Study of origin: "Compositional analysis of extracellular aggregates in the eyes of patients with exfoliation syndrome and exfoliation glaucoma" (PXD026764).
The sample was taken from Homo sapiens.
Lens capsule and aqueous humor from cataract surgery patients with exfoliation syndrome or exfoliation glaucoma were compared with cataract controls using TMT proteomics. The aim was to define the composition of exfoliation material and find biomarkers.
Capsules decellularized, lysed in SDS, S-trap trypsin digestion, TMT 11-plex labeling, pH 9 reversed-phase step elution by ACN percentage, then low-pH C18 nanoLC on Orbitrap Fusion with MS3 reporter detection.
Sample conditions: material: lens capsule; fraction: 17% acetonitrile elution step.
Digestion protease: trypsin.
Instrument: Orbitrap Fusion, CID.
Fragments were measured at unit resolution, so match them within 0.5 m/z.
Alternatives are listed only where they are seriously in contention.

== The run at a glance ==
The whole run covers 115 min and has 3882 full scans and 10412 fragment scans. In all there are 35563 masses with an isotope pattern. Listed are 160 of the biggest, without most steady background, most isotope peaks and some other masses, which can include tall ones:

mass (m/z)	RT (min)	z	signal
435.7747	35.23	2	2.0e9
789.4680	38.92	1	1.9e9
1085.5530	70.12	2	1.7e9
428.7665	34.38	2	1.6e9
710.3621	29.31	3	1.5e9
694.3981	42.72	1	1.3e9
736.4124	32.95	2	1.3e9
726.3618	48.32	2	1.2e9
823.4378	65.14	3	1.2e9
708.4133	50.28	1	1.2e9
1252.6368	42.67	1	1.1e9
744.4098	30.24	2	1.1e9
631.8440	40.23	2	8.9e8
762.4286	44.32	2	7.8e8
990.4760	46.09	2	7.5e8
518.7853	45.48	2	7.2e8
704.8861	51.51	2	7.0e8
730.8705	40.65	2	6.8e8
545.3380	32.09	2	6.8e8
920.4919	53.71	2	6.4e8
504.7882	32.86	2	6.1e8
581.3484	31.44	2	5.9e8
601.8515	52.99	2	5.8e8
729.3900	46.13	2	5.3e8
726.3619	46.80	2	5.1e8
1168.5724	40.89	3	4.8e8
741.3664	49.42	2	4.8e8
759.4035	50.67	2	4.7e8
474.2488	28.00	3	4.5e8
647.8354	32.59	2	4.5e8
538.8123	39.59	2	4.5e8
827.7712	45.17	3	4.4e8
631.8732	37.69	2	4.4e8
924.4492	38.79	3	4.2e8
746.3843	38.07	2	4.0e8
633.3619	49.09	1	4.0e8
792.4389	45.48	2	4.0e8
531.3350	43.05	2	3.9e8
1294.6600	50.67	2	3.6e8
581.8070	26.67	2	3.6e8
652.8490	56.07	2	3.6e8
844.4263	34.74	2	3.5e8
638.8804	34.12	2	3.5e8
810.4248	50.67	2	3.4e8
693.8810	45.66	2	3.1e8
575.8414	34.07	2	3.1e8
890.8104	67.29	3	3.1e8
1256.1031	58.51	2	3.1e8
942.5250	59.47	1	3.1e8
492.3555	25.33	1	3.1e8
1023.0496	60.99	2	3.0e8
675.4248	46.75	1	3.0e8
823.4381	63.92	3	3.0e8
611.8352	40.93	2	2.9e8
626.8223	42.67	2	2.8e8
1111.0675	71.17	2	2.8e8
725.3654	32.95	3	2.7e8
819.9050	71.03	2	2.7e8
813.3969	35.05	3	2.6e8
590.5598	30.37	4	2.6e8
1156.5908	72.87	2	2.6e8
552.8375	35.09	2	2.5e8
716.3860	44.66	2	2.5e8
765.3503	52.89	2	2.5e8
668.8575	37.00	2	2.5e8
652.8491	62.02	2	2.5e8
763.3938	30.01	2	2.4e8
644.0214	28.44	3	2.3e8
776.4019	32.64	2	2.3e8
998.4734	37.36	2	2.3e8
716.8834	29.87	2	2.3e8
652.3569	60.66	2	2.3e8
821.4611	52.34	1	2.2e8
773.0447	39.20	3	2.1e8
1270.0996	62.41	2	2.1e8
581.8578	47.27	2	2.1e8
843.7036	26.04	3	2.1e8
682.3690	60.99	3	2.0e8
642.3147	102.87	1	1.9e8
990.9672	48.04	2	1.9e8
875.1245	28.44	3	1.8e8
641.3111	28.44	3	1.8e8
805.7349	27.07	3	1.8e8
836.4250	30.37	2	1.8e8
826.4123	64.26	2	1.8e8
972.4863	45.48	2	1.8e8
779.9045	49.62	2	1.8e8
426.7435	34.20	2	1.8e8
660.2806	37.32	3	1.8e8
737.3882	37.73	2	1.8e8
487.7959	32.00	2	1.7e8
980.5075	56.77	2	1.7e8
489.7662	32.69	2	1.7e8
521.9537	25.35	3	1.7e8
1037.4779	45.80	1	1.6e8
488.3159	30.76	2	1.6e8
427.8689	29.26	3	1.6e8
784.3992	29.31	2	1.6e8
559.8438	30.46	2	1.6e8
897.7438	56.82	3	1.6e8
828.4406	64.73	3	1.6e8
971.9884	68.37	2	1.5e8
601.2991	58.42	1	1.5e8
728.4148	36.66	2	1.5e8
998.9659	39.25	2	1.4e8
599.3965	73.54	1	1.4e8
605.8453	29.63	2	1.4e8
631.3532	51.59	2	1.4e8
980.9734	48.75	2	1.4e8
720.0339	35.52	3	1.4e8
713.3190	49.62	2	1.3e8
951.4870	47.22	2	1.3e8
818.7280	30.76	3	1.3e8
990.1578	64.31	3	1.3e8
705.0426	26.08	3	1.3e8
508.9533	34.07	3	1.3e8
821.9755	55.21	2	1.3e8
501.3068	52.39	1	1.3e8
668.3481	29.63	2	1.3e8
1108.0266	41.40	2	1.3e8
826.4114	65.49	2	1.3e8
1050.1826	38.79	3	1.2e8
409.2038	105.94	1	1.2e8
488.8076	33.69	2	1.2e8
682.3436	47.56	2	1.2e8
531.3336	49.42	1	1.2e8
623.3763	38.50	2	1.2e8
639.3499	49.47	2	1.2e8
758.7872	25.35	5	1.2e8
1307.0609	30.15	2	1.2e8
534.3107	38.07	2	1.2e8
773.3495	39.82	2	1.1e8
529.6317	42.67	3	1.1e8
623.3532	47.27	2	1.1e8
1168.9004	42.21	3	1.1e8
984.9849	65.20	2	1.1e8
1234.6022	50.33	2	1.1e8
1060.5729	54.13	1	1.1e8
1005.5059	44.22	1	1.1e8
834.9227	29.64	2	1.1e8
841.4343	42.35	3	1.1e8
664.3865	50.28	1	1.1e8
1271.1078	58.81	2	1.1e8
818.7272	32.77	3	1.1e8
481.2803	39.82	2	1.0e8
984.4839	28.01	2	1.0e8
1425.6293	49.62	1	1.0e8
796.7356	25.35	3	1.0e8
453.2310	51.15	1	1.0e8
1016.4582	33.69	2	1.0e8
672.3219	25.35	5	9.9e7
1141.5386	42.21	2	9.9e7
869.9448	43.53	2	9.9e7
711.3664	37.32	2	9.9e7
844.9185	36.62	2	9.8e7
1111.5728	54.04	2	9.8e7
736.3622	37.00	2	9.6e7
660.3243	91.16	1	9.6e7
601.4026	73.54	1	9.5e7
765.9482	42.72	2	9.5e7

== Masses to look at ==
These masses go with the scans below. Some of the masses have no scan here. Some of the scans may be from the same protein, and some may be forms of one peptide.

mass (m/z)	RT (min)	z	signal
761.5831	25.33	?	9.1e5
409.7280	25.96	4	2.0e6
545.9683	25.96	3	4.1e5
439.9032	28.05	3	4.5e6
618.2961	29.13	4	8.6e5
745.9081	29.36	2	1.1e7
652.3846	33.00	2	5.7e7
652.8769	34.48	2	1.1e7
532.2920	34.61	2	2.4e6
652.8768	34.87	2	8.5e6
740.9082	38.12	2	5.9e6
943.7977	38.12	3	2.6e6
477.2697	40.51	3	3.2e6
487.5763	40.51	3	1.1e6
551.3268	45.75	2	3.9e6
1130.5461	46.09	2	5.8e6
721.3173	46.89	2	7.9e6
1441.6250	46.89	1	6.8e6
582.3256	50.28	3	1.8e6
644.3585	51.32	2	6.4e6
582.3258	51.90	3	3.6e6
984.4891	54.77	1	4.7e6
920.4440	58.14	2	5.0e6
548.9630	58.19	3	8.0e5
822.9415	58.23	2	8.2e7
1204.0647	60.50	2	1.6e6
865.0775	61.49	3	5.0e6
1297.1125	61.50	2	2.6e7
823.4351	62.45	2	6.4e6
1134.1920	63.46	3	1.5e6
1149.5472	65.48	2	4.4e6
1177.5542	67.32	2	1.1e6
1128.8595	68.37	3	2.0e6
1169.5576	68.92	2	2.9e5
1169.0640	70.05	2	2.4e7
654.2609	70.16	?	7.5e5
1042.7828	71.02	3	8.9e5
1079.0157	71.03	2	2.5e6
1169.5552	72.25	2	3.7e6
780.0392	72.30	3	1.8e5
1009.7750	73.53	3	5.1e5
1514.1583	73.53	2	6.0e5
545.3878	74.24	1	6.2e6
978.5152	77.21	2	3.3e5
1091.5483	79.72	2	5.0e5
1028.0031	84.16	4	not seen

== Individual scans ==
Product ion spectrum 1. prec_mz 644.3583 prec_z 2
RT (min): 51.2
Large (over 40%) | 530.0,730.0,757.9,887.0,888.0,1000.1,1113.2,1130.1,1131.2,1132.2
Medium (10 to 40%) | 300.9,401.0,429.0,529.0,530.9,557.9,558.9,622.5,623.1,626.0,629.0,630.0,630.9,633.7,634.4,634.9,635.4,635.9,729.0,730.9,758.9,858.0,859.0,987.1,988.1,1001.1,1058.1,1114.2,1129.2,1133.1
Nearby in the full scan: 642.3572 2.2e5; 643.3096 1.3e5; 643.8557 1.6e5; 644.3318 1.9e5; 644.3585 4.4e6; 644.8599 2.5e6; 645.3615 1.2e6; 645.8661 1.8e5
Matched peaks:
530.0 → y4
730.0 → y6 +AE
859.0 → y7 +E
987.1 → y8 +Q
300.9 → b1 +(+229.16)-A
429.0 → b2 +Q
557.9 → b3 +E
629.0 → b4 +A
757.9 → b5 +E
887.0 → b6 +Q(+0.98)
1000.1 → b7 +L
1113.2 → b8 +L
401.0 → y3 or a2
635.4 → p-H2O^2+
530.9 → y4 isotope
730.9 → y6 isotope
758.9 → b5 isotope
888.0 → b6 isotope
988.1 → y8 isotope
1001.1 → b7 isotope
1114.2 → b8 isotope
Candidates, best first:
1. (+229.16)-AQEAEQ(+0.98)LLR | highly likely, 95%

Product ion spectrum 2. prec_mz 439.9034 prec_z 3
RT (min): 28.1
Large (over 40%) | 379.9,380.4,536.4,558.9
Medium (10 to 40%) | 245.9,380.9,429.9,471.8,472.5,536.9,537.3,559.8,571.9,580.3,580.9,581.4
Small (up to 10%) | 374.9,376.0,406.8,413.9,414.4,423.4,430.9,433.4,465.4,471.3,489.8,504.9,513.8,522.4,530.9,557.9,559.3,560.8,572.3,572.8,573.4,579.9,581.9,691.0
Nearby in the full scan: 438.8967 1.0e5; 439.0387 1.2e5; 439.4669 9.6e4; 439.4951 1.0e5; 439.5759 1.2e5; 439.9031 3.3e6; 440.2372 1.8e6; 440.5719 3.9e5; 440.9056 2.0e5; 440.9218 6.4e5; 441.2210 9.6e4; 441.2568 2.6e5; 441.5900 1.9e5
Matched peaks:
245.9 → y2 +AR
374.9 → y3 +E
489.8 → y4 +D
379.9 → y6^2+ +LR
429.9 → b2 +(+229.16)-AE
558.9 → b3 +Q(+0.98)
472.5 → b6^2+ +LRD
536.4 → b7^2+ +E
571.9 → b8^2+ +A
430.9 → b2 isotope
Candidates, best first:
1. (+229.16)-AEQ(+0.98)LRDEAR | highly likely, 90%

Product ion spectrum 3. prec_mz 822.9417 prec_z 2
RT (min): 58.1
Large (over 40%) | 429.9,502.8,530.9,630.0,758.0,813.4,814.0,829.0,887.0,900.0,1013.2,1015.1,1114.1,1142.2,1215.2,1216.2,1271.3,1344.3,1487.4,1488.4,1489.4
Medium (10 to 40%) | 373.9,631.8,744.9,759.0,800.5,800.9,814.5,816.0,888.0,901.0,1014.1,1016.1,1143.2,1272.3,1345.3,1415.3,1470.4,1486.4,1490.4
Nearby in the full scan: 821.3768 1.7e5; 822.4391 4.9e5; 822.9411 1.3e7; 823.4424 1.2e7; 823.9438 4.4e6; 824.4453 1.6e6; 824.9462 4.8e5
Matched peaks:
373.9 → y3 +AQR
502.8 → y4 +E
631.8 → y5 +E
744.9 → y6 +L
816.0 → y7 +A
887.0 → y8 +A
1015.1 → y9 +Q
1114.1 → y10 +V
1215.2 → y11 +T
1344.3 → y12 +E
429.9 → b2 +(+229.16)-AE
530.9 → b3 +T
630.0 → b4 +V
758.0 → b5 +Q
829.0 → b6 +A
900.0 → b7 +A
1013.2 → b8 +L
1142.2 → b9 +E
1271.3 → b10 +E
1470.4 → b12 +AQ
759.0 → b5 isotope
888.0 → y8 isotope
901.0 → b7 isotope
1014.1 → b8 isotope
1016.1 → y9 isotope
1143.2 → b9 isotope
1216.2 → y11 isotope
1272.3 → b10 isotope
1345.3 → y12 isotope
Candidates, best first:
1. (+229.16)-AETVQAALEEAQR | almost certain, 99%

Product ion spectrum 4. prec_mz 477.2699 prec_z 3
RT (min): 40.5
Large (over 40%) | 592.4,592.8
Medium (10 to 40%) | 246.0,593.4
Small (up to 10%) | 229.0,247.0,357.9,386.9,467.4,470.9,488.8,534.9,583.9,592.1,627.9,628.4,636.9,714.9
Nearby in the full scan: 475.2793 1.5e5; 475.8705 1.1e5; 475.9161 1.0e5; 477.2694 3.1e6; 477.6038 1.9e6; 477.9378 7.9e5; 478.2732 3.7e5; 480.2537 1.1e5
Matched peaks:
592.4 → b8^2+
246.0 → y2 or y4^2+
Candidates, best first:
1. (+229.16)-RAEQLLQ(+0.98)DAR | about even, 45%
2. (+229.16)-RAEQ(+0.98)LLQDAR | less likely, 35%
3. (+229.16)-R(+0.98)AEQLLQDAR | less likely, 10%

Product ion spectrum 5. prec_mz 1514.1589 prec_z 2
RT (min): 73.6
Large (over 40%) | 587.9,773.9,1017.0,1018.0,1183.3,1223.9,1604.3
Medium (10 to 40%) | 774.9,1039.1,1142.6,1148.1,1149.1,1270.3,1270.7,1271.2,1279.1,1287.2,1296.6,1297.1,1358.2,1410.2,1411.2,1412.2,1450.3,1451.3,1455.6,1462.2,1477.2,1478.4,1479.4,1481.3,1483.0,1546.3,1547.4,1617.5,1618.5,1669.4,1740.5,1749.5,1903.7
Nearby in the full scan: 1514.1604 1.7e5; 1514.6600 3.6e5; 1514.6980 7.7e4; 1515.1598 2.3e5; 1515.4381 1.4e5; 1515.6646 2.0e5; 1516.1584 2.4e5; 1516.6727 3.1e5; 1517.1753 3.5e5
Matched peaks:
1287.2 → y12
1358.2 → y13 +A
1546.3 → y15 +GM
1617.5 → y16 +A
587.9 → b3 +(+229.16)-QDD
1017.0 → b7
1148.1 → b8 +M
1279.1 → b9 +M
1410.2 → b10 +M
1481.3 → b11 +A
1669.4 → b13 +GM
1740.5 → b14 +A
1183.3 → y11-NH3
1270.3 → y12-NH3
773.9 → b5 or y15^2+
1018.0 → b7 isotope
1411.2 → b10 isotope
1547.4 → y15 isotope
1618.5 → y16 isotope
Candidates, best first:
1. (+229.16)-QDDADQDMMMAGMASQAAQEAEINAR | highly likely, 90%

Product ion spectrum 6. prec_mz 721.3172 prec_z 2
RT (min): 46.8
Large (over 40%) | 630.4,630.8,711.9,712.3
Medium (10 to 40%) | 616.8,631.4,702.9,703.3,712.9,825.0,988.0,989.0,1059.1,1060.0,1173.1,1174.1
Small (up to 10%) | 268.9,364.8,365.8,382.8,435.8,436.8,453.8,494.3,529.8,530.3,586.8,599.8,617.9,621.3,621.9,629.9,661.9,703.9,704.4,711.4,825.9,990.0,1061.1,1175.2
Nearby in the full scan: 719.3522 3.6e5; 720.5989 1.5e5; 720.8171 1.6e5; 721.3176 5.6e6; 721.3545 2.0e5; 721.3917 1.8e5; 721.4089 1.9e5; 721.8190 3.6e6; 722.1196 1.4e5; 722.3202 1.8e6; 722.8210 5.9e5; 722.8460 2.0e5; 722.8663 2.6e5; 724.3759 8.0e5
Matched peaks:
268.9 → y2 +SY
382.8 → y3 +N
453.8 → y4 +A
616.8 → y5 +Y
661.9 → b4
825.0 → b5 +Y
988.0 → b6 +Y
1059.1 → b7 +A
1173.1 → b8 +N
364.8 → y3-H2O
365.8 → y3-NH3
435.8 → y4-H2O
436.8 → y4-NH3
599.8 → y5-NH3
529.8 → b3-H2O
712.3 → p-H2O^2+
617.9 → y5 isotope
825.9 → b5 isotope
989.0 → b6 isotope
1060.0 → b7 isotope
1174.1 → b8 isotope
Candidates, best first:
1. (+229.16)-GTC(+57.02)NYYANSY | almost certain, 99%

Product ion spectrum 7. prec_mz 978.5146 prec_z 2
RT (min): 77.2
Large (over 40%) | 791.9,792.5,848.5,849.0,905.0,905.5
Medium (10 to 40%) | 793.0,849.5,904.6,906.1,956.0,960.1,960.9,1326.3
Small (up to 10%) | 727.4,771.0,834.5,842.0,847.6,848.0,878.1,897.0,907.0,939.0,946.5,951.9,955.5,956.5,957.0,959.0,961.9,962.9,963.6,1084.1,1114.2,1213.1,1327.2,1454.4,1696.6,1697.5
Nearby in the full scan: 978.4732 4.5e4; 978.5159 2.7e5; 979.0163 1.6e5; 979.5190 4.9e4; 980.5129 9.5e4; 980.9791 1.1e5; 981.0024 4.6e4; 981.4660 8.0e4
Matched peaks:
1114.2 → y9
771.0 → b5
842.0 → b6 +A
1084.1 → b8 +NQ
1326.3 → b10 +EL
1454.4 → b11 +Q
1696.6 → b13 +EL
939.0 → b7-NH3
1327.2 → b10 isotope
1697.5 → b13 isotope
Candidates, best first:
1. (+229.16)-GQVEQANQELQELIQ | more likely than not, 80%
2. anything else | less likely, 20%

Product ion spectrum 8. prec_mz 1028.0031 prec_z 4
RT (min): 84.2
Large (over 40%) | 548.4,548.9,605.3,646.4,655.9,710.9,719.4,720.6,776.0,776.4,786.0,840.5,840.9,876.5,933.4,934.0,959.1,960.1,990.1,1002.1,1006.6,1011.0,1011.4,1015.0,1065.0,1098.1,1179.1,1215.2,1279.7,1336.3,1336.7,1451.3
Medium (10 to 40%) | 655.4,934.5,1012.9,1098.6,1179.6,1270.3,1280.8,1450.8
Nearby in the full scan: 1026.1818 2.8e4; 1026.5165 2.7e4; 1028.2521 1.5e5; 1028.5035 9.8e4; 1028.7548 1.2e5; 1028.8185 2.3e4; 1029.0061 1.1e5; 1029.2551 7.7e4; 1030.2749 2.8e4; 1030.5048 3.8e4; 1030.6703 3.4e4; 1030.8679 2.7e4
Matched peaks:
1015.0 → y18^2+
1179.6 → y21^2+ +DLT
1215.2 → y22^2+ +A
1279.7 → y23^2+ +E
1336.3 → y24^2+ +L
1450.8 → y26^2+ +TQ
548.9 → b8^2+
605.3 → b9^2+ +L
655.9 → b10^2+ +T
776.4 → b12^2+ +QL
840.9 → b13^2+ +E
876.5 → b14^2+ +A
1098.6 → b18^2+
934.0 → b15^2+ or y25^3+
Candidates, best first:
1. (+229.16)-EIGEATEHLTQLEADLTDVQDENFNANHALSGLER | highly likely, 90%

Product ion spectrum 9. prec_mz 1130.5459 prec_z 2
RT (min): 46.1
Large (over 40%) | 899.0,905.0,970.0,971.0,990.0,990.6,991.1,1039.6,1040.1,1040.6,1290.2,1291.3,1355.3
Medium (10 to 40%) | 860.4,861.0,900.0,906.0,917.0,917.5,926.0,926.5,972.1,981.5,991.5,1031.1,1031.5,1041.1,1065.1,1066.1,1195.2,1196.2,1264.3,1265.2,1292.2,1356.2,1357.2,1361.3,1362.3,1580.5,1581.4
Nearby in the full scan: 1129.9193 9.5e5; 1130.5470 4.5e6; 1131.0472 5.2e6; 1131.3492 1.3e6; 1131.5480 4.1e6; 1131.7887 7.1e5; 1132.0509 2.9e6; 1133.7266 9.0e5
Matched peaks:
905.0 → y8
1065.1 → y9 +C(+57.02)
1290.2 → y11 +PQ
1361.3 → y12 +A
899.0 → b6
970.0 → b7 +A
1195.2 → b9 +PQ
1355.3 → b10 +C(+57.02)
1580.5 → b12 +PQ
1039.6 → b17^2+
900.0 → b6 isotope
906.0 → y8 isotope
971.0 → b7 isotope
1066.1 → y9 isotope
1196.2 → b9 isotope
1291.3 → y11 isotope
1356.2 → b10 isotope
1362.3 → y12 isotope
1581.4 → b12 isotope
Candidates, best first:
1. (+229.16)-HSQTTDAPQC(+57.02)PQGTLQVY | more likely than not, 80%
2. anything else | less likely, 20%

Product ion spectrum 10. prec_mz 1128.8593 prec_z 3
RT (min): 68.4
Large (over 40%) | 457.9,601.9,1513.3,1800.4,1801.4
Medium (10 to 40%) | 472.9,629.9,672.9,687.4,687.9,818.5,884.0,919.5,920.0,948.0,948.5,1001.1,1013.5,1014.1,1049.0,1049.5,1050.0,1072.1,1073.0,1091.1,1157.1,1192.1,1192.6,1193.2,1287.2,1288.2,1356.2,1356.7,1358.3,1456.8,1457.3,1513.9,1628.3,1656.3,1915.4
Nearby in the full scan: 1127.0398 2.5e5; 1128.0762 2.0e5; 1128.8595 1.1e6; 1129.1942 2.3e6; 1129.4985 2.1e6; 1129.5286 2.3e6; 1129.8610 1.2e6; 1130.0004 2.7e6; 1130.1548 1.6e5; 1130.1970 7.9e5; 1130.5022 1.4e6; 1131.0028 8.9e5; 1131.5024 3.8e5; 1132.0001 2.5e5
Matched peaks:
472.9 → y4
601.9 → y5 +E
672.9 → y6 +A
1001.1 → y9 +AQE
1072.1 → y10 +A
1287.2 → y12 +SQ
1358.3 → y13 +A
629.9 → b7^2+
687.9 → b8^2+ +D
818.5 → b10^2+ +MM
884.0 → b11^2+ +M
919.5 → b12^2+ +A
948.5 → b13^2+ +G
1014.1 → b14^2+ +M
1049.5 → b15^2+ +A
1157.1 → b17^2+ +SQ
1192.6 → b18^2+ +A
1356.7 → b21^2+ +AQE
1456.8 → b23^2+ +AE
1513.3 → b24^2+ +I
1073.0 → y10 isotope
1288.2 → y12 isotope
Candidates, best first:
1. (+229.16)-K(+229.16)QDDADQDMMMAGMASQAAQEAEINAR | almost certain, 99%

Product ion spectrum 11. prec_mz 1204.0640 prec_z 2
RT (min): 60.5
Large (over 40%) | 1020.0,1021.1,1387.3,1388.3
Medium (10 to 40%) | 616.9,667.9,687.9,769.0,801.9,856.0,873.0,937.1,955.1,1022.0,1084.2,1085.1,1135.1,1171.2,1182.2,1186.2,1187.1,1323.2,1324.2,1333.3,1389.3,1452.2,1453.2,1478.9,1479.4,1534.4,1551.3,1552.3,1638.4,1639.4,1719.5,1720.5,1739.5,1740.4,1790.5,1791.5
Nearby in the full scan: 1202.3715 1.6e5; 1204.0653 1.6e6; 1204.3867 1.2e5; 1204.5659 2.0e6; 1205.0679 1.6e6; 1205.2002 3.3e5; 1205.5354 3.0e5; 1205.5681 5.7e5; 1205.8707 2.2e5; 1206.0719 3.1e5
Matched peaks:
616.9 → y5
687.9 → y6 +A
801.9 → y7 +N
873.0 → y8 +A
1020.0 → y9 +F
1135.1 → y10 +D
1323.2 → y12 +ST
1452.2 → y13 +E
1551.3 → y14 +V
1638.4 → y15 +S
1739.5 → y16 +T
667.9 → b3 +(+229.16)-FYQ
769.0 → b4 +T
955.1 → b6 +SV
1084.2 → b7 +E
1171.2 → b8 +S
1387.3 → b10 +TD
1534.4 → b11 +F
1719.5 → b13 +AN
1790.5 → b14 +A
937.1 → b6-H2O
856.0 → b5 or y8-NH3
1021.1 → y9 isotope
1085.1 → b7 isotope
1324.2 → y12 isotope
1388.3 → b10 isotope
1453.2 → y13 isotope
1552.3 → y14 isotope
1639.4 → y15 isotope
1740.4 → y16 isotope
1791.5 → b14 isotope
Candidates, best first:
1. (+229.16)-FYQTSVESTDFANAPEESR | almost certain, 99%

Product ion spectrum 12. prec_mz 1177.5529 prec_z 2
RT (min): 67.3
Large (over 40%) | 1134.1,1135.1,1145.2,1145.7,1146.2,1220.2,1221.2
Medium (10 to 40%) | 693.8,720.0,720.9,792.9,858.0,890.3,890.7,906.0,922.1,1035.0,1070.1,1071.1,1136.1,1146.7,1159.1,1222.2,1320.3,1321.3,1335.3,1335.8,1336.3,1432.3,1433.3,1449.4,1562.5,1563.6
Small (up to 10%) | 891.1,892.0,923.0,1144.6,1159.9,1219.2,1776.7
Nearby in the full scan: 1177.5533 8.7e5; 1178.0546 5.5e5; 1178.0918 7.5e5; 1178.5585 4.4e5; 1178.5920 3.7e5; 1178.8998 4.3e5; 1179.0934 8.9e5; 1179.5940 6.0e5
Matched peaks: no assignments
Candidates, best first: no peptide assigned

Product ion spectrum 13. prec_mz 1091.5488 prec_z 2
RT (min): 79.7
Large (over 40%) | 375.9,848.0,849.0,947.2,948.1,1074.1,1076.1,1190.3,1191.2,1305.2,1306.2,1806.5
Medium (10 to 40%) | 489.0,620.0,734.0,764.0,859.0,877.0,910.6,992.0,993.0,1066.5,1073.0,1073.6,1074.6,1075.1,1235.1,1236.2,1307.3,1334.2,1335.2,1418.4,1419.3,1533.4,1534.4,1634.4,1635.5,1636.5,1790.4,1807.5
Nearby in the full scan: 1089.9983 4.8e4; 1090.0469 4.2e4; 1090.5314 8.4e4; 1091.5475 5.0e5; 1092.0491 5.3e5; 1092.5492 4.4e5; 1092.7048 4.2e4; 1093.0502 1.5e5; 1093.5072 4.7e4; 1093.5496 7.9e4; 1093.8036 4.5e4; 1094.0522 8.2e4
Matched peaks:
375.9 → y1 +K(+229.16)
489.0 → y2 +L
620.0 → y3 +M
734.0 → y4 +N
848.0 → y5 +N
947.2 → y6 +V
1190.3 → y8 +NE
1305.2 → y9 +D
1418.4 → y10 +L
1533.4 → y11 +D
1634.4 → y12 +T
764.0 → b7
877.0 → b8 +L
992.0 → b9 +D
1235.1 → b11 +NE
1334.2 → b12 +V
1806.5 → b16
859.0 → b8-H2O
849.0 → y5 isotope
948.1 → y6 isotope
993.0 → b9 isotope
1236.2 → b11 isotope
1306.2 → y9 isotope
1335.2 → b12 isotope
1419.3 → y10 isotope
1534.4 → y11 isotope
1807.5 → b16 isotope
Candidates, best first:
1. TFAEVTDLDNEVNNMLK(+229.16) | almost certain, 99%

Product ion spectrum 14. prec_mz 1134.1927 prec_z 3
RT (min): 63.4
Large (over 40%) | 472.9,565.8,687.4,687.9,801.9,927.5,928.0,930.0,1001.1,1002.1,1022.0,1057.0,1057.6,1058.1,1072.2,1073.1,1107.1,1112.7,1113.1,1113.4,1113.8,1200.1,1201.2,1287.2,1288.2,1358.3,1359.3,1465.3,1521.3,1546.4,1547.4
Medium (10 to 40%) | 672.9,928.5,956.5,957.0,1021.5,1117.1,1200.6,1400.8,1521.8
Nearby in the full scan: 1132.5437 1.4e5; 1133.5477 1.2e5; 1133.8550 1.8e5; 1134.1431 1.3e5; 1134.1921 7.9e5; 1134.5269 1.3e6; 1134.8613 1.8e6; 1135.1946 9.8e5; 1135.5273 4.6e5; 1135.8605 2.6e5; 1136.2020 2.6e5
Matched peaks:
472.9 → y4
672.9 → y6 +AE
801.9 → y7 +E
930.0 → y8 +Q
1001.1 → y9 +A
1072.2 → y10 +A
1287.2 → y12 +SQ
1358.3 → y13 +A
1546.4 → y15 +GM
956.5 → b13^2+
1022.0 → b14^2+ +M
1057.6 → b15^2+ +A
1200.6 → b18^2+ +SQA
1521.3 → b24^2+
1002.1 → y9 isotope
1073.1 → y10 isotope
1288.2 → y12 isotope
1359.3 → y13 isotope
1547.4 → y15 isotope
Candidates, best first:
1. (+229.16)-K(+229.16)QDDADQDMM(+15.99)MAGMASQAAQEAEINAR | less likely, 35%
2. (+229.16)-K(+229.16)QDDADQDMMM(+15.99)AGMASQAAQEAEINAR | less likely, 35%
3. (+229.16)-K(+229.16)QDDADQDM(+15.99)MMAGMASQAAQEAEINAR | less likely, 30%

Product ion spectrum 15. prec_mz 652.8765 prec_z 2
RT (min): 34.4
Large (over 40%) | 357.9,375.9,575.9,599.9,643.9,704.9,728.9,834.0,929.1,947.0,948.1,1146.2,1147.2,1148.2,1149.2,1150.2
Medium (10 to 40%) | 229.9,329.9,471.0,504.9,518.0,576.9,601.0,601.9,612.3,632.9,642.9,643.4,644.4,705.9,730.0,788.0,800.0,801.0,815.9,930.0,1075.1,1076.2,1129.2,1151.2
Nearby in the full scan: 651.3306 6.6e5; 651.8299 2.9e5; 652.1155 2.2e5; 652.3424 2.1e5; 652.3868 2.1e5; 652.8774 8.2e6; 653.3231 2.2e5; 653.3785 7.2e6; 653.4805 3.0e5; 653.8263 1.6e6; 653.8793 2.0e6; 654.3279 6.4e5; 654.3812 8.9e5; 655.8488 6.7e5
Matched peaks:
375.9 → y1 +K(+229.16)
504.9 → y2 +E
575.9 → y3 +A
704.9 → y4 +E
834.0 → y5 +Q(+0.98)
947.0 → y6 +L
357.9 → b1 +(+229.16)-Q
471.0 → b2 +L
599.9 → b3 +Q(+0.98)
728.9 → b4 +E
800.0 → b5 +A
929.1 → b6 +E
329.9 → a1
643.9 → p-H2O^2+
576.9 → y3 isotope
601.0 → b3 isotope
705.9 → y4 isotope
730.0 → b4 isotope
801.0 → b5 isotope
930.0 → b6 isotope
948.1 → y6 isotope
Candidates, best first:
1. (+229.16)-QLQ(+0.98)EAEK(+229.16) | almost certain, 98%

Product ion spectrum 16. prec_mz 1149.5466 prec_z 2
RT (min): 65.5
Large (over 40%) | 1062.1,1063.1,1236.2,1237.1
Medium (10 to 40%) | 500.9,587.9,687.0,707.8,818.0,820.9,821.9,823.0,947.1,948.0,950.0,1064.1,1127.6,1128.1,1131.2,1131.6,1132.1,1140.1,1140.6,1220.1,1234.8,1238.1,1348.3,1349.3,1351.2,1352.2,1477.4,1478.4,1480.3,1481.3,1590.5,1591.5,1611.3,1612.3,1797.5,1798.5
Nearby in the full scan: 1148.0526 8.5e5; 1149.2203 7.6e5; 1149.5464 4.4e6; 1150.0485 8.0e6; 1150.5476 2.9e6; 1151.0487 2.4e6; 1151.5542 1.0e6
Matched peaks:
707.8 → y6
820.9 → y7 +I
950.0 → y8 +E
1236.2 → y11 +SAQ
1351.2 → y12 +D
1480.3 → y13 +E
1611.3 → y14 +M
1797.5 → y16 +SV
500.9 → b3 +(+229.16)-GTL
587.9 → b4 +S
687.0 → b5 +V
818.0 → b6 +M
947.1 → b7 +E
1062.1 → b8 +D
1220.1 → b10 +SA
1348.3 → b11 +Q
1477.4 → b12 +E
1590.5 → b13 +I
1132.1 → y10-NH3
1131.2 → b9-H2O or y10-H2O
1140.1 → p-H2O^2+
821.9 → y7 isotope
948.0 → b7 isotope
1063.1 → b8 isotope
1237.1 → y11 isotope
1349.3 → b11 isotope
1352.2 → y12 isotope
1478.4 → b12 isotope
1481.3 → y13 isotope
1591.5 → b13 isotope
1612.3 → y14 isotope
1798.5 → y16 isotope
Candidates, best first:
1. (+229.16)-GTLSVMEDSAQEIATC(+57.02)NSR | almost certain, 99%

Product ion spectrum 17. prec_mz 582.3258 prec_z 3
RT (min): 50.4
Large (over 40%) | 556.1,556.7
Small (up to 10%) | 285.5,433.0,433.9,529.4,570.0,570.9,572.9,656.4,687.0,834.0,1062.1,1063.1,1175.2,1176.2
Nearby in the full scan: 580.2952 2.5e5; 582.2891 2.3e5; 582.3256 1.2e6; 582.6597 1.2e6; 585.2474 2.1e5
Matched peaks:
433.0 → y2 +GK(+229.16)
570.0 → y3 +H
687.0 → b4
1062.1 → b7 +FVE
1175.2 → b8 +I
433.9 → y2 isotope
570.9 → y3 isotope
1063.1 → b7 isotope
Candidates, best first:
1. (+229.16)-VQDDFVEIHGK(+229.16) | highly likely, 90%

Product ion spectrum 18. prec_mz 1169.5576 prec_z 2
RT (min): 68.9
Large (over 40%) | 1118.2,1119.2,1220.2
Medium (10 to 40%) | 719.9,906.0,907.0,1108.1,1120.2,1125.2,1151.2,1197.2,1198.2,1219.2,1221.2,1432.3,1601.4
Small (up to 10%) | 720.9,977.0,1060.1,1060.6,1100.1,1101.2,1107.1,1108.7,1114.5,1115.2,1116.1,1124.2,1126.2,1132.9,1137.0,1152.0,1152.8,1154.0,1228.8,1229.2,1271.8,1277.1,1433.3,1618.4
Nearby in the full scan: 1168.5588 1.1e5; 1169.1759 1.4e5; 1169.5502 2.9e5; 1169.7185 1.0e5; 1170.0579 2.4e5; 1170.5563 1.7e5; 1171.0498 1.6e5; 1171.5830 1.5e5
Matched peaks: no assignments
Candidates, best first: unassigned

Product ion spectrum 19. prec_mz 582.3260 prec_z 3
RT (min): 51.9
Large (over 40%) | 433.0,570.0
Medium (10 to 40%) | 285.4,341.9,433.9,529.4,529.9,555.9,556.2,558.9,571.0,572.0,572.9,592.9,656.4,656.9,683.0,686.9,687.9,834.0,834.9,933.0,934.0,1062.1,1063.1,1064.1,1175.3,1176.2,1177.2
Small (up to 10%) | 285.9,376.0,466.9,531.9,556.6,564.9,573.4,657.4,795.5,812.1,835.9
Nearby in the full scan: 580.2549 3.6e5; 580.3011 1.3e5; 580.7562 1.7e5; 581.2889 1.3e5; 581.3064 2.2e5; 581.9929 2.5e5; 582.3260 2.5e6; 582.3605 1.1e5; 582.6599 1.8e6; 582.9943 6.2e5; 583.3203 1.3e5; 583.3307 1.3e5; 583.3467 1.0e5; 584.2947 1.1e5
Same precursor as scan 17, but 2 min later. Recurring here: that scan's b4, b7, b8, y2 and y3.
Matched peaks:
376.0 → y1 +K(+229.16)
433.0 → y2 +G
570.0 → y3 +H
285.4 → y3^2+
683.0 → y4 +I
341.9 → y4^2+
812.1 → y5 +E
529.4 → y7^2+ +FV
686.9 → b4
834.0 → b5 +F
933.0 → b6 +V
1062.1 → b7 +E
531.9 → b7^2+
1175.3 → b8 +I
656.9 → b9^2+ +H
433.9 → y2 isotope
571.0 → y3 isotope
687.9 → b4 isotope
834.9 → b5 isotope
934.0 → b6 isotope
1063.1 → b7 isotope
1176.2 → b8 isotope
Candidates, best first:
1. (+229.16)-VQDDFVEIHGK(+229.16) | almost certain, 99%

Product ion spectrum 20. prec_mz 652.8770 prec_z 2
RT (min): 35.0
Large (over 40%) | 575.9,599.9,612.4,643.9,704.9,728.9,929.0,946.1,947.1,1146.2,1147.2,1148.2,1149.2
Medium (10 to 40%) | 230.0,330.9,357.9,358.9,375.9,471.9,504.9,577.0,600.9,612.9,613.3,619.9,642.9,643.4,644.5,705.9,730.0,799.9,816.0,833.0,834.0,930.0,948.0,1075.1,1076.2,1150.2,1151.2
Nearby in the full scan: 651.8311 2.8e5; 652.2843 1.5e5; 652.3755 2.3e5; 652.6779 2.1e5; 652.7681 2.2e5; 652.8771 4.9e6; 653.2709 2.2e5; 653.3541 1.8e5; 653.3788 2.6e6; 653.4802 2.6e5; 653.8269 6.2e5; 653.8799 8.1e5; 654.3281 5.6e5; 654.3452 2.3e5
The same precursor as scan 15. A modification may sit on another residue here, which would move the fragments between the two sites. The peaks in common include that scan's b3, b4, b5, b6, y1, y2, y3 and y4.
Matched peaks:
375.9 → y1 +K(+229.16)
504.9 → y2 +E
575.9 → y3 +A
704.9 → y4 +E
833.0 → y5 +Q
946.1 → y6 +L
358.9 → b1 +(+229.16)-Q(+0.98)
471.9 → b2 +L
599.9 → b3 +Q
728.9 → b4 +E
799.9 → b5 +A
929.0 → b6 +E
357.9 → y1-H2O
816.0 → y5-NH3
330.9 → a1
643.4 → p-H2O^2+
577.0 → y3 isotope
600.9 → b3 isotope
705.9 → y4 isotope
730.0 → b4 isotope
930.0 → b6 isotope
Candidates, best first:
1. (+229.16)-Q(+0.98)LQEAEK(+229.16) | more likely than not, 65%
2. (+229.16)-ELQEAEK(+229.16) | less likely, 30%

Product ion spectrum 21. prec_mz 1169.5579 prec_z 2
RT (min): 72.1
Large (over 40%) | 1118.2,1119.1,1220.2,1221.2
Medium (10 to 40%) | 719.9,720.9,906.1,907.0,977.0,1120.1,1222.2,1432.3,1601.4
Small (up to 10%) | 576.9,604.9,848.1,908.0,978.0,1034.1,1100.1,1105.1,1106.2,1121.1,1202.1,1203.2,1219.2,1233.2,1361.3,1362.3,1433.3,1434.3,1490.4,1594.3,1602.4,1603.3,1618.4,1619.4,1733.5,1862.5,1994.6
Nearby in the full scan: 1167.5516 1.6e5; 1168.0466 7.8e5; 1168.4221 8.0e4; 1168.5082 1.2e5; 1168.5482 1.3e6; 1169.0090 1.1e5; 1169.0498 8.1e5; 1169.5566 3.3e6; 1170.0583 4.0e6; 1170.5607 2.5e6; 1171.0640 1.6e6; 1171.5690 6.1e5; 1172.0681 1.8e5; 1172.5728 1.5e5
Matched peaks:
576.9 → y5
906.1 → y8 +SIE
1118.2 → y10 +PD
1233.2 → y11 +D
1361.3 → y13 +GA
1490.4 → y14 +E
1618.4 → y15 +Q
604.9 → b3 +(+229.16)-DFL
719.9 → b4 +N(+0.98)
848.1 → b5 +Q
977.0 → b6 +E
1034.1 → b7 +G
1105.1 → b8 +A
1220.2 → b9 +D
1432.3 → b11 +PD
1100.1 → y10-H2O
1601.4 → y15-NH3
1202.1 → b9-H2O
720.9 → b4 isotope
907.0 → y8 isotope
978.0 → b6 isotope
1106.2 → b8 isotope
1119.1 → y10 isotope
1221.2 → b9 isotope
1362.3 → y13 isotope
1433.3 → b11 isotope
1602.4 → y15-NH3 isotope
1619.4 → y15 isotope
Candidates, best first:
1. (+229.16)-DFLN(+0.98)QEGADPDSIEMVATR | highly likely, 90%
2. (+229.16)-DFLNQ(+0.98)EGADPDSIEMVATR | less likely, 5%

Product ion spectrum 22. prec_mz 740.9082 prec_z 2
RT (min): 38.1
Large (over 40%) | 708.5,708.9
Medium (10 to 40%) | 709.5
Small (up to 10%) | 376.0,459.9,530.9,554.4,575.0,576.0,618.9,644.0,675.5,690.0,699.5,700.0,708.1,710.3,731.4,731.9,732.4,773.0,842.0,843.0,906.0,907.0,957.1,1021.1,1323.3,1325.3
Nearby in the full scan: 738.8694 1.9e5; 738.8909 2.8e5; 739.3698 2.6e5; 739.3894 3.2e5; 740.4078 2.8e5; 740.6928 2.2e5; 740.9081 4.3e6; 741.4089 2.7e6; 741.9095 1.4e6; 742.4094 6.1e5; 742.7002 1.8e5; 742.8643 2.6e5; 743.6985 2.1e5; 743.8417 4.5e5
Matched peaks:
376.0 → y1 +K(+229.16)
575.0 → y3 +AQ
459.9 → b2 +(+229.16)-TE
530.9 → b3 +A
644.0 → b4 +L
906.0 → b6 +M(+15.99)D
731.4 → p-H2O^2+
576.0 → y3 isotope
907.0 → b6 isotope
Candidates, best first:
1. (+229.16)-TEALM(+15.99)DAQK(+229.16) | highly likely, 90%

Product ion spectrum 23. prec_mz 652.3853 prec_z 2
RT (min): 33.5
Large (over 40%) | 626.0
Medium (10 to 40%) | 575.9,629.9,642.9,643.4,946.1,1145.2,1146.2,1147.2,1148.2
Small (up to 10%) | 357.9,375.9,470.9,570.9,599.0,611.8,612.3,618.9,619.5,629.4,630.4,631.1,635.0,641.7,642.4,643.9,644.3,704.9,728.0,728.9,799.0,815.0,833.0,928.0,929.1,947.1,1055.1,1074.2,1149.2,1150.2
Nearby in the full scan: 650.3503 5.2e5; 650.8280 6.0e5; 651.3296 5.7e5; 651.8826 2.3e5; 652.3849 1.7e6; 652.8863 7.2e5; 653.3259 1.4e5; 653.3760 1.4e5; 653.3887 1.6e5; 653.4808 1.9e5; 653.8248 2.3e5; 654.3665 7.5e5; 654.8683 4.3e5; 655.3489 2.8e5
Relative to scan 15, the neutral mass is about 0.98 Da lighter. Shared peaks include scan 15's b2, y1, y3 and y4.
Matched peaks:
375.9 → y1 +K(+229.16)
575.9 → y3 +AE
704.9 → y4 +E
833.0 → y5 +Q
946.1 → y6 +L
470.9 → b2 +(+229.16)-QL
599.0 → b3 +Q
728.0 → b4 +E
799.0 → b5 +A
928.0 → b6 +E
815.0 → y5-H2O
570.9 → a3
642.9 → p-H2O^2+
728.9 → b4 isotope
947.1 → y6 isotope
Candidates, best first:
1. (+229.16)-QLQEAEK(+229.16) | highly likely, 95%

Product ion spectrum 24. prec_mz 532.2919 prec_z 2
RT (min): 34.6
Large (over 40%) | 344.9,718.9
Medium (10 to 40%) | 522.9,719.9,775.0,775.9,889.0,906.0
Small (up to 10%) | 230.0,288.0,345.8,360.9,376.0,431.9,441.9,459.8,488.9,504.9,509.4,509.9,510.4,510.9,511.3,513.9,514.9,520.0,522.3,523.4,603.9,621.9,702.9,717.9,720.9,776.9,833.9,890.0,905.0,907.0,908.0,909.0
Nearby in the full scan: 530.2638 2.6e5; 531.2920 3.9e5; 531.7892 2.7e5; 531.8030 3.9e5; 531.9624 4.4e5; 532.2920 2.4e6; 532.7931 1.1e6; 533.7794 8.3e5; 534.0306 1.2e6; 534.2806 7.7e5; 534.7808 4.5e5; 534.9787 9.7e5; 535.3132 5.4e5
Matched peaks:
288.0 → y2 +LR
344.9 → y3 +G
459.8 → y4 +D
702.9 → y7 +ATA
360.9 → b1 +(+229.16)-M
431.9 → b2 +A
603.9 → b4 +TA
718.9 → b5 +D
889.0 → b7 +GL
441.9 → y4-H2O
513.9 → y5-NH3
504.9 → a3
522.9 → p-H2O^2+
719.9 → b5 isotope
890.0 → b7 isotope
Candidates, best first:
1. (+229.16)-MATADGLR | highly likely, 95%

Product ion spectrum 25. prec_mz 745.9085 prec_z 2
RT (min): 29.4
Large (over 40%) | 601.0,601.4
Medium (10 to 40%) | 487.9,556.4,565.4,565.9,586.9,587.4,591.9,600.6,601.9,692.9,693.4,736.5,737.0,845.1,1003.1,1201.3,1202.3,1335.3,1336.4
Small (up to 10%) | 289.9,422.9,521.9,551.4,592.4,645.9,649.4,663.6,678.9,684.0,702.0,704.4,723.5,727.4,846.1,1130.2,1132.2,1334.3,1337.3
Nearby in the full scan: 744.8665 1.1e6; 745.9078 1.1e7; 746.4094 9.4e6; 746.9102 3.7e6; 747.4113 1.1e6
Matched peaks:
289.9 → y3 +PSS
645.9 → y7
1003.1 → y8 +K(+229.16)
1132.2 → y9 +E
487.9 → b2 +(+229.16)-EE
845.1 → b3 +K(+229.16)
521.9 → b5^2+ +PT
1130.2 → b6 +S
565.4 → b6^2+
1201.3 → b7 +A
601.0 → b7^2+
649.4 → b8^2+ +P
692.9 → b9^2+ +S
736.5 → p-H2O^2+
846.1 → b3 isotope
1202.3 → b7 isotope
Candidates, best first:
1. (+229.16)-EEK(+229.16)PTSAPSS | almost certain, 99%

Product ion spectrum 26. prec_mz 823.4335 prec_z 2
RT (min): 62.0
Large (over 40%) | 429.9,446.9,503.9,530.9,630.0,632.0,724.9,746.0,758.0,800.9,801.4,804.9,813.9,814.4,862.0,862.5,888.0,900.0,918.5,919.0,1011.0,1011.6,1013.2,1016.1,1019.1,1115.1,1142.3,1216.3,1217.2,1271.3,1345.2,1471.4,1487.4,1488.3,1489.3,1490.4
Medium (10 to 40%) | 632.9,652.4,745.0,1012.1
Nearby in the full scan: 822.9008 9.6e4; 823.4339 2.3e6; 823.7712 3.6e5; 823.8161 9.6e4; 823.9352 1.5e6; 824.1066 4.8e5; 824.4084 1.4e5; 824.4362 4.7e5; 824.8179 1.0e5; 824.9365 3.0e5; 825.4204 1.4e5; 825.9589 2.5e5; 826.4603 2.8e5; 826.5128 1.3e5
Compared with scan 3, this peptide measures about 0.98 Da heavier. Recurring here: scan 3's b2, b3, b4, b5, b8, b9 and b10.
Matched peaks:
503.9 → y4
746.0 → y6 +LE
888.0 → y8 +AA
1016.1 → y9 +Q
1115.1 → y10 +V
1216.3 → y11 +T
1345.2 → y12 +E
429.9 → b2 +(+229.16)-AE
530.9 → b3 +T
630.0 → b4 +V
758.0 → b5 +Q
1013.2 → b8 +AAL
1142.3 → b9 +E
1271.3 → b10 +E
1471.4 → b12 +AQ(+0.98)
814.4 → p-H2O^2+
1217.2 → y11 isotope
Candidates, best first:
1. (+229.16)-AETVQAALEEAQ(+0.98)R | almost certain, 98%

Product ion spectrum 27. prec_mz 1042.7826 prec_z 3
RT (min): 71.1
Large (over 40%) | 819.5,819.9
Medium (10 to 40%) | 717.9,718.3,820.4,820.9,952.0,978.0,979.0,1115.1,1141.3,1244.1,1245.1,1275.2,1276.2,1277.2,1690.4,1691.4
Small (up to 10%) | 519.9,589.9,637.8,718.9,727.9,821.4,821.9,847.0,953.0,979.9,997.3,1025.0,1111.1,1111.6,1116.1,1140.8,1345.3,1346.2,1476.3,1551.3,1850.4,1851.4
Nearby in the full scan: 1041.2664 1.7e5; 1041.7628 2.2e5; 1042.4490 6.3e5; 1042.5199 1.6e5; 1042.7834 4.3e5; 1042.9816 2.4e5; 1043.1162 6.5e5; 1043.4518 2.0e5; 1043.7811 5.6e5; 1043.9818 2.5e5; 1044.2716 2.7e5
Matched peaks:
589.9 → y4
717.9 → y5 +Q
847.0 → y6 +E
978.0 → y7 +M
1275.2 → y10 +PSI
637.8 → y10^2+
952.0 → b7
1115.1 → b8 +Y
1244.1 → b9 +E
1345.3 → b10 +T
1690.4 → b13 +TED
1850.4 → b14 +C(+57.02)
1476.3 → b23^2+
953.0 → b7 isotope
979.0 → y7 isotope
1116.1 → b8 isotope
1276.2 → y10 isotope
1346.2 → b10 isotope
1691.4 → b13 isotope
1851.4 → b14 isotope
Candidates, best first:
1. (+229.16)-GDFSGQMYETTEDC(+57.02)PSIMEQFHMR with an M+1 precursor | almost certain, 99%

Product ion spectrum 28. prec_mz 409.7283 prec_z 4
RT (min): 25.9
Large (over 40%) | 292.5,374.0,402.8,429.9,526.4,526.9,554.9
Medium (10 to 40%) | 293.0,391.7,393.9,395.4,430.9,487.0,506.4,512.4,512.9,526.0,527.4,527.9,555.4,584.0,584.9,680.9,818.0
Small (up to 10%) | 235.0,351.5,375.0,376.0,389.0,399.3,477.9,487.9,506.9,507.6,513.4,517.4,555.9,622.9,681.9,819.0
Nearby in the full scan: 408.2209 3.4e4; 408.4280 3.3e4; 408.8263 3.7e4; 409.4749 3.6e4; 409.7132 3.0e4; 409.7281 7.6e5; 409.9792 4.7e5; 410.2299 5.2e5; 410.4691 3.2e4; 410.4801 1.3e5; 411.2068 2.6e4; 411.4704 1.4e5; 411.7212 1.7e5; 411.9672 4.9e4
Matched peaks:
374.0 → y3 +AQR
487.0 → y4 +L
584.0 → y5 +P
292.5 → y5^2+
477.9 → y8^2+ +HPH
506.4 → y9^2+ +G
554.9 → y10^2+ +P
402.8 → y11^3+ +P
429.9 → b2 +(+229.16)-AE
526.9 → b3 +P
680.9 → b5 +PG
526.4 → b8^2+ +HPH
517.4 → b8-H2O^2+
818.0 → b6 or y7
375.0 → y3 isotope
430.9 → b2 isotope
487.9 → y4 isotope
584.9 → y5 isotope
681.9 → b5 isotope
Candidates, best first:
1. (+229.16)-AEPPGHPHPLAQR | almost certain, 99%

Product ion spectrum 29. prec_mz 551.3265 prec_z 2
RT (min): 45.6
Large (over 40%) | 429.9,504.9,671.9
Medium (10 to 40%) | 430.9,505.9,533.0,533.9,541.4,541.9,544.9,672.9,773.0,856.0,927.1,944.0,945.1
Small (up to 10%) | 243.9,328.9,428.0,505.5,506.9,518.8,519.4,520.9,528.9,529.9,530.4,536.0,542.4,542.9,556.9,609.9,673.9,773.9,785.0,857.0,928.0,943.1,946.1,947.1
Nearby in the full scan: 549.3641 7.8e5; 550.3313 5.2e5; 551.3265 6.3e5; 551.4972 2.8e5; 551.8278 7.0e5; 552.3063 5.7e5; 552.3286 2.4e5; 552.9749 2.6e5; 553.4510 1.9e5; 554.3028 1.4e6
Matched peaks:
429.9 → y4
544.9 → y5 +D
773.0 → y7 +VQ(+0.98)
328.9 → b1 +(+229.16)-V
428.0 → b2 +V
556.9 → b3 +Q(+0.98)
671.9 → b4 +D
785.0 → b5 +L
856.0 → b6 +A
927.1 → b7 +A
528.9 → a3
541.9 → p-H2O^2+
430.9 → y4 isotope
672.9 → b4 isotope
773.9 → y7 isotope
857.0 → b6 isotope
928.0 → b7 isotope
Candidates, best first:
1. (+229.16)-VVQ(+0.98)DLAAR | almost certain, 98%

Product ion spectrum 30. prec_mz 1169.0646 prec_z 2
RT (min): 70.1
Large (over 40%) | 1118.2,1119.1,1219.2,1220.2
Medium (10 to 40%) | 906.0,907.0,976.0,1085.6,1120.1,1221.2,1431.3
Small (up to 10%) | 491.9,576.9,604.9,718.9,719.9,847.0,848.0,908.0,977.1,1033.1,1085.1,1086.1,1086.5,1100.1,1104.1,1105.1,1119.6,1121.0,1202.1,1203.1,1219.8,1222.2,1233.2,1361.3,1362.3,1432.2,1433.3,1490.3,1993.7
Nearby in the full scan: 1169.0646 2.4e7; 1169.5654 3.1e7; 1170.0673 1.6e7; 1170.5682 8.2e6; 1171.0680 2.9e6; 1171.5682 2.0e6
Relative to scan 21, the neutral mass is about 0.99 Da lighter. Recurring here: scan 21's b3, y5, y8, y10, y11, y13 and y14.
Matched peaks:
576.9 → y5
906.0 → y8 +SIE
1118.2 → y10 +PD
1233.2 → y11 +D
1361.3 → y13 +GA
1490.3 → y14 +E
491.9 → b2 +(+229.16)-DF
604.9 → b3 +L
847.0 → b5 +NQ
976.0 → b6 +E
1033.1 → b7 +G
1104.1 → b8 +A
1219.2 → b9 +D
1431.3 → b11 +PD
1100.1 → y10-H2O
1202.1 → b9-NH3
848.0 → b5 isotope
907.0 → y8 isotope
977.1 → b6 isotope
1105.1 → b8 isotope
1119.1 → y10 isotope
1203.1 → b9-NH3 isotope
1362.3 → y13 isotope
1432.2 → b11 isotope
Candidates, best first:
1. (+229.16)-DFLNQEGADPDSIEMVATR | almost certain, 99%

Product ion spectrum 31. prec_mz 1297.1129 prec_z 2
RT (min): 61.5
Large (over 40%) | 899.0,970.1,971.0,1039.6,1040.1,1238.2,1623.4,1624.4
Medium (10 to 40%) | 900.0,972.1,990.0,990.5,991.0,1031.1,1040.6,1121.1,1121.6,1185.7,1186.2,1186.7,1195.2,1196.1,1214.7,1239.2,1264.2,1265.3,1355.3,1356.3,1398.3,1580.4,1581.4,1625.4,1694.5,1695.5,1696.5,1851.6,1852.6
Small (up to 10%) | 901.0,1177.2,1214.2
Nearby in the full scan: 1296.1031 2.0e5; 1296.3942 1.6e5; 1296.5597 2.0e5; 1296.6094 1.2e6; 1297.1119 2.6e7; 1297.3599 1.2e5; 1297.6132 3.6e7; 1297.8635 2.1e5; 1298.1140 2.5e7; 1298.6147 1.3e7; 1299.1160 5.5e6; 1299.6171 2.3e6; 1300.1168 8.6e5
Matched peaks:
1238.2 → y11
1398.3 → y12 +C(+57.02)
1623.4 → y14 +PQ
1694.5 → y15 +A
899.0 → b6
970.1 → b7 +A
1195.2 → b9 +PQ
1355.3 → b10 +C(+57.02)
1580.4 → b12 +PQ
1851.6 → b15 +GTL
1039.6 → b17^2+ +QV
1214.2 → b20^2+ +YEG
1177.2 → b9-H2O
900.0 → b6 isotope
971.0 → b7 isotope
1196.1 → b9 isotope
1239.2 → y11 isotope
1356.3 → b10 isotope
1581.4 → b12 isotope
1624.4 → y14 isotope
1695.5 → y15 isotope
1852.6 → b15 isotope
Candidates, best first:
1. (+229.16)-HSQTTDAPQC(+57.02)PQGTLQVYEGF | almost certain, 99%

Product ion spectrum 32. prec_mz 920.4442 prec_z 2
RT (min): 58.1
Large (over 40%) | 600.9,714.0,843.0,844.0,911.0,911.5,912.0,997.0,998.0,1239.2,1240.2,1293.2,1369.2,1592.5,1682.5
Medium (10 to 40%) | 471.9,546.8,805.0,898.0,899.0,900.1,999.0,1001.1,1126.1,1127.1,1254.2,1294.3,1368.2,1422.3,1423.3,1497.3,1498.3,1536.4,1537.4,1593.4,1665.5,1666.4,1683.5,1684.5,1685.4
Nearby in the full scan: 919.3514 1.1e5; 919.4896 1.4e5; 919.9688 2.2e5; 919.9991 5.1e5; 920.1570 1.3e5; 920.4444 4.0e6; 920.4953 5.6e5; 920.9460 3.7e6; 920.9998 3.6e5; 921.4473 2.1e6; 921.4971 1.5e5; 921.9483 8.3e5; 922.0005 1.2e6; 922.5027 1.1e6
Matched peaks:
546.8 → y4
997.0 → y8
1126.1 → y9 +E
1239.2 → y10 +L
1368.2 → y11 +E
1497.3 → y12 +Q(+0.98)
471.9 → b2 +(+229.16)-LQ(+0.98)
600.9 → b3 +E
714.0 → b4 +L
843.0 → b5 +E
1001.1 → b7 +GT
1293.2 → b9 +YE
1422.3 → b10 +E
1536.4 → b11 +N
1665.5 → b12 +E
911.0 → p-H2O^2+
844.0 → b5 isotope
998.0 → y8 isotope
1127.1 → y9 isotope
1240.2 → y10 isotope
1294.3 → b9 isotope
1423.3 → b10 isotope
1498.3 → y12 isotope
1537.4 → b11 isotope
1666.4 → b12 isotope
Candidates, best first:
1. (+229.16)-LQ(+0.98)ELEGTYEENER | almost certain, 98%

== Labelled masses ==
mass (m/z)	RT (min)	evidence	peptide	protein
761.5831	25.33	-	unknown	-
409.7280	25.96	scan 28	(+229.16)-AEPPGHPHPLAQR	ADAMTS5
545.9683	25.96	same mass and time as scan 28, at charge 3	(+229.16)-AEPPGHPHPLAQR	ADAMTS5
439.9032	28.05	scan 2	(+229.16)-AEQ(+0.98)LRDEAR	LAMB2
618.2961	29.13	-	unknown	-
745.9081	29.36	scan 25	(+229.16)-EEK(+229.16)PTSAPSS	CRYAA
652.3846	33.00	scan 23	(+229.16)-QLQEAEK(+229.16)	LAMC1
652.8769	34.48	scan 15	(+229.16)-QLQ(+0.98)EAEK(+229.16)	LAMC1
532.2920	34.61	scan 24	(+229.16)-MATADGLR	GANAB
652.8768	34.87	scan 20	(+229.16)-Q(+0.98)LQEAEK(+229.16) (uncertain)	LAMC1, if the peptide is right
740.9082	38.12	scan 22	(+229.16)-TEALM(+15.99)DAQK(+229.16)	LAMB2
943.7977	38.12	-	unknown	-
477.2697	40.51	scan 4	(+229.16)-RAEQLLQ(+0.98)DAR (site uncertain)	LAMB2
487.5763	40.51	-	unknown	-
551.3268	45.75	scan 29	(+229.16)-VVQ(+0.98)DLAAR	LAMB2
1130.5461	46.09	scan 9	(+229.16)-HSQTTDAPQC(+57.02)PQGTLQVY (uncertain)	COL4A5, if the peptide is right
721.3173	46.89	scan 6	(+229.16)-GTC(+57.02)NYYANSY	COL4A5
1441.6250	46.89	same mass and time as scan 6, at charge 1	(+229.16)-GTC(+57.02)NYYANSY	COL4A5
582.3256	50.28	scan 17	(+229.16)-VQDDFVEIHGK(+229.16)	CRYAA
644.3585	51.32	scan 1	(+229.16)-AQEAEQ(+0.98)LLR	LAMB2
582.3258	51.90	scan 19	(+229.16)-VQDDFVEIHGK(+229.16)	CRYAA
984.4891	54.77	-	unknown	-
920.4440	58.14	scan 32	(+229.16)-LQ(+0.98)ELEGTYEENER	LAMB2
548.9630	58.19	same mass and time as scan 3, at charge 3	(+229.16)-AETVQAALEEAQR	LAMB2
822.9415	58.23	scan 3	(+229.16)-AETVQAALEEAQR	LAMB2
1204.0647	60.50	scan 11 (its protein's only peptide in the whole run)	(+229.16)-FYQTSVESTDFANAPEESR	SERPINB4 (rests on one peptide)
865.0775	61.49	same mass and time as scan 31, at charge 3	(+229.16)-HSQTTDAPQC(+57.02)PQGTLQVYEGF	COL4A5
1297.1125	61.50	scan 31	(+229.16)-HSQTTDAPQC(+57.02)PQGTLQVYEGF	COL4A5
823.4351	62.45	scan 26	(+229.16)-AETVQAALEEAQ(+0.98)R	LAMB2
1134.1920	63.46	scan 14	(+229.16)-K(+229.16)QDDADQDMM(+15.99)MAGMASQAAQEAEINAR (site uncertain)	LAMC1
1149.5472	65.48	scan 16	(+229.16)-GTLSVMEDSAQEIATC(+57.02)NSR	BCAM
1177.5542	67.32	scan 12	unknown	-
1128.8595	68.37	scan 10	(+229.16)-K(+229.16)QDDADQDMMMAGMASQAAQEAEINAR	LAMC1
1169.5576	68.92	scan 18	unknown	-
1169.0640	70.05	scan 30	(+229.16)-DFLNQEGADPDSIEMVATR	LAMB2
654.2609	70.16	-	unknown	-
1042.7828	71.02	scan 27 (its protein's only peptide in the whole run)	(+229.16)-GDFSGQMYETTEDC(+57.02)PSIMEQFHMR with an M+1 precursor	CRYGS (rests on one peptide)
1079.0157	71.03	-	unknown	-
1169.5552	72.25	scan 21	(+229.16)-DFLN(+0.98)QEGADPDSIEMVATR (site uncertain)	LAMB2
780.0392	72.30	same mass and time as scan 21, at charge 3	(+229.16)-DFLN(+0.98)QEGADPDSIEMVATR (site uncertain)	LAMB2
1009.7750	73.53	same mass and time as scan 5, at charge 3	(+229.16)-QDDADQDMMMAGMASQAAQEAEINAR	LAMC1
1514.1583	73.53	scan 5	(+229.16)-QDDADQDMMMAGMASQAAQEAEINAR	LAMC1
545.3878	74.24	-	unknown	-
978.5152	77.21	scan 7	(+229.16)-GQVEQANQELQELIQ (uncertain)	LAMB2, if the peptide is right
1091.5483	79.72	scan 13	TFAEVTDLDNEVNNMLK(+229.16)	LAMC1
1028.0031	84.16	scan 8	(+229.16)-EIGEATEHLTQLEADLTDVQDENFNANHALSGLER	LAMB2

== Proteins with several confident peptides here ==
- Scans 1, 2, 3, 4, 8, 21, 22, 26, 29, 30 and 32: 9 peptides of Laminin subunit beta-2 (LAMB2, P55268). These scans cover residues 1200-1207, 1268-1302, 1368-1376, 1521-1539, 1582-1591, 1604-1616, 1695-1703, 1731-1739 and 1752-1764 of its 1798 residues. Scan 7 may belong here too.
- Scans 5, 10, 13, 14, 15 and 23: 4 peptides of Laminin subunit gamma-1 (LAMC1, P11047). These scans cover residues 1450-1473 and 1478-1504 of its 1609 residues. Scan 20 may belong here too.
- Scans 6 and 31: 2 peptides of Collagen alpha-5(IV) chain (COL4A5, P29400). These scans cover residues 1467-1487 and 1636-1645 of its 1685 residues. Scan 9 may belong here too.
- Scans 17, 19 and 25: 2 peptides of Alpha-crystallin A chain (CRYAA, P02489). These scans cover residues 89-99 and 164-173 of its 173 residues.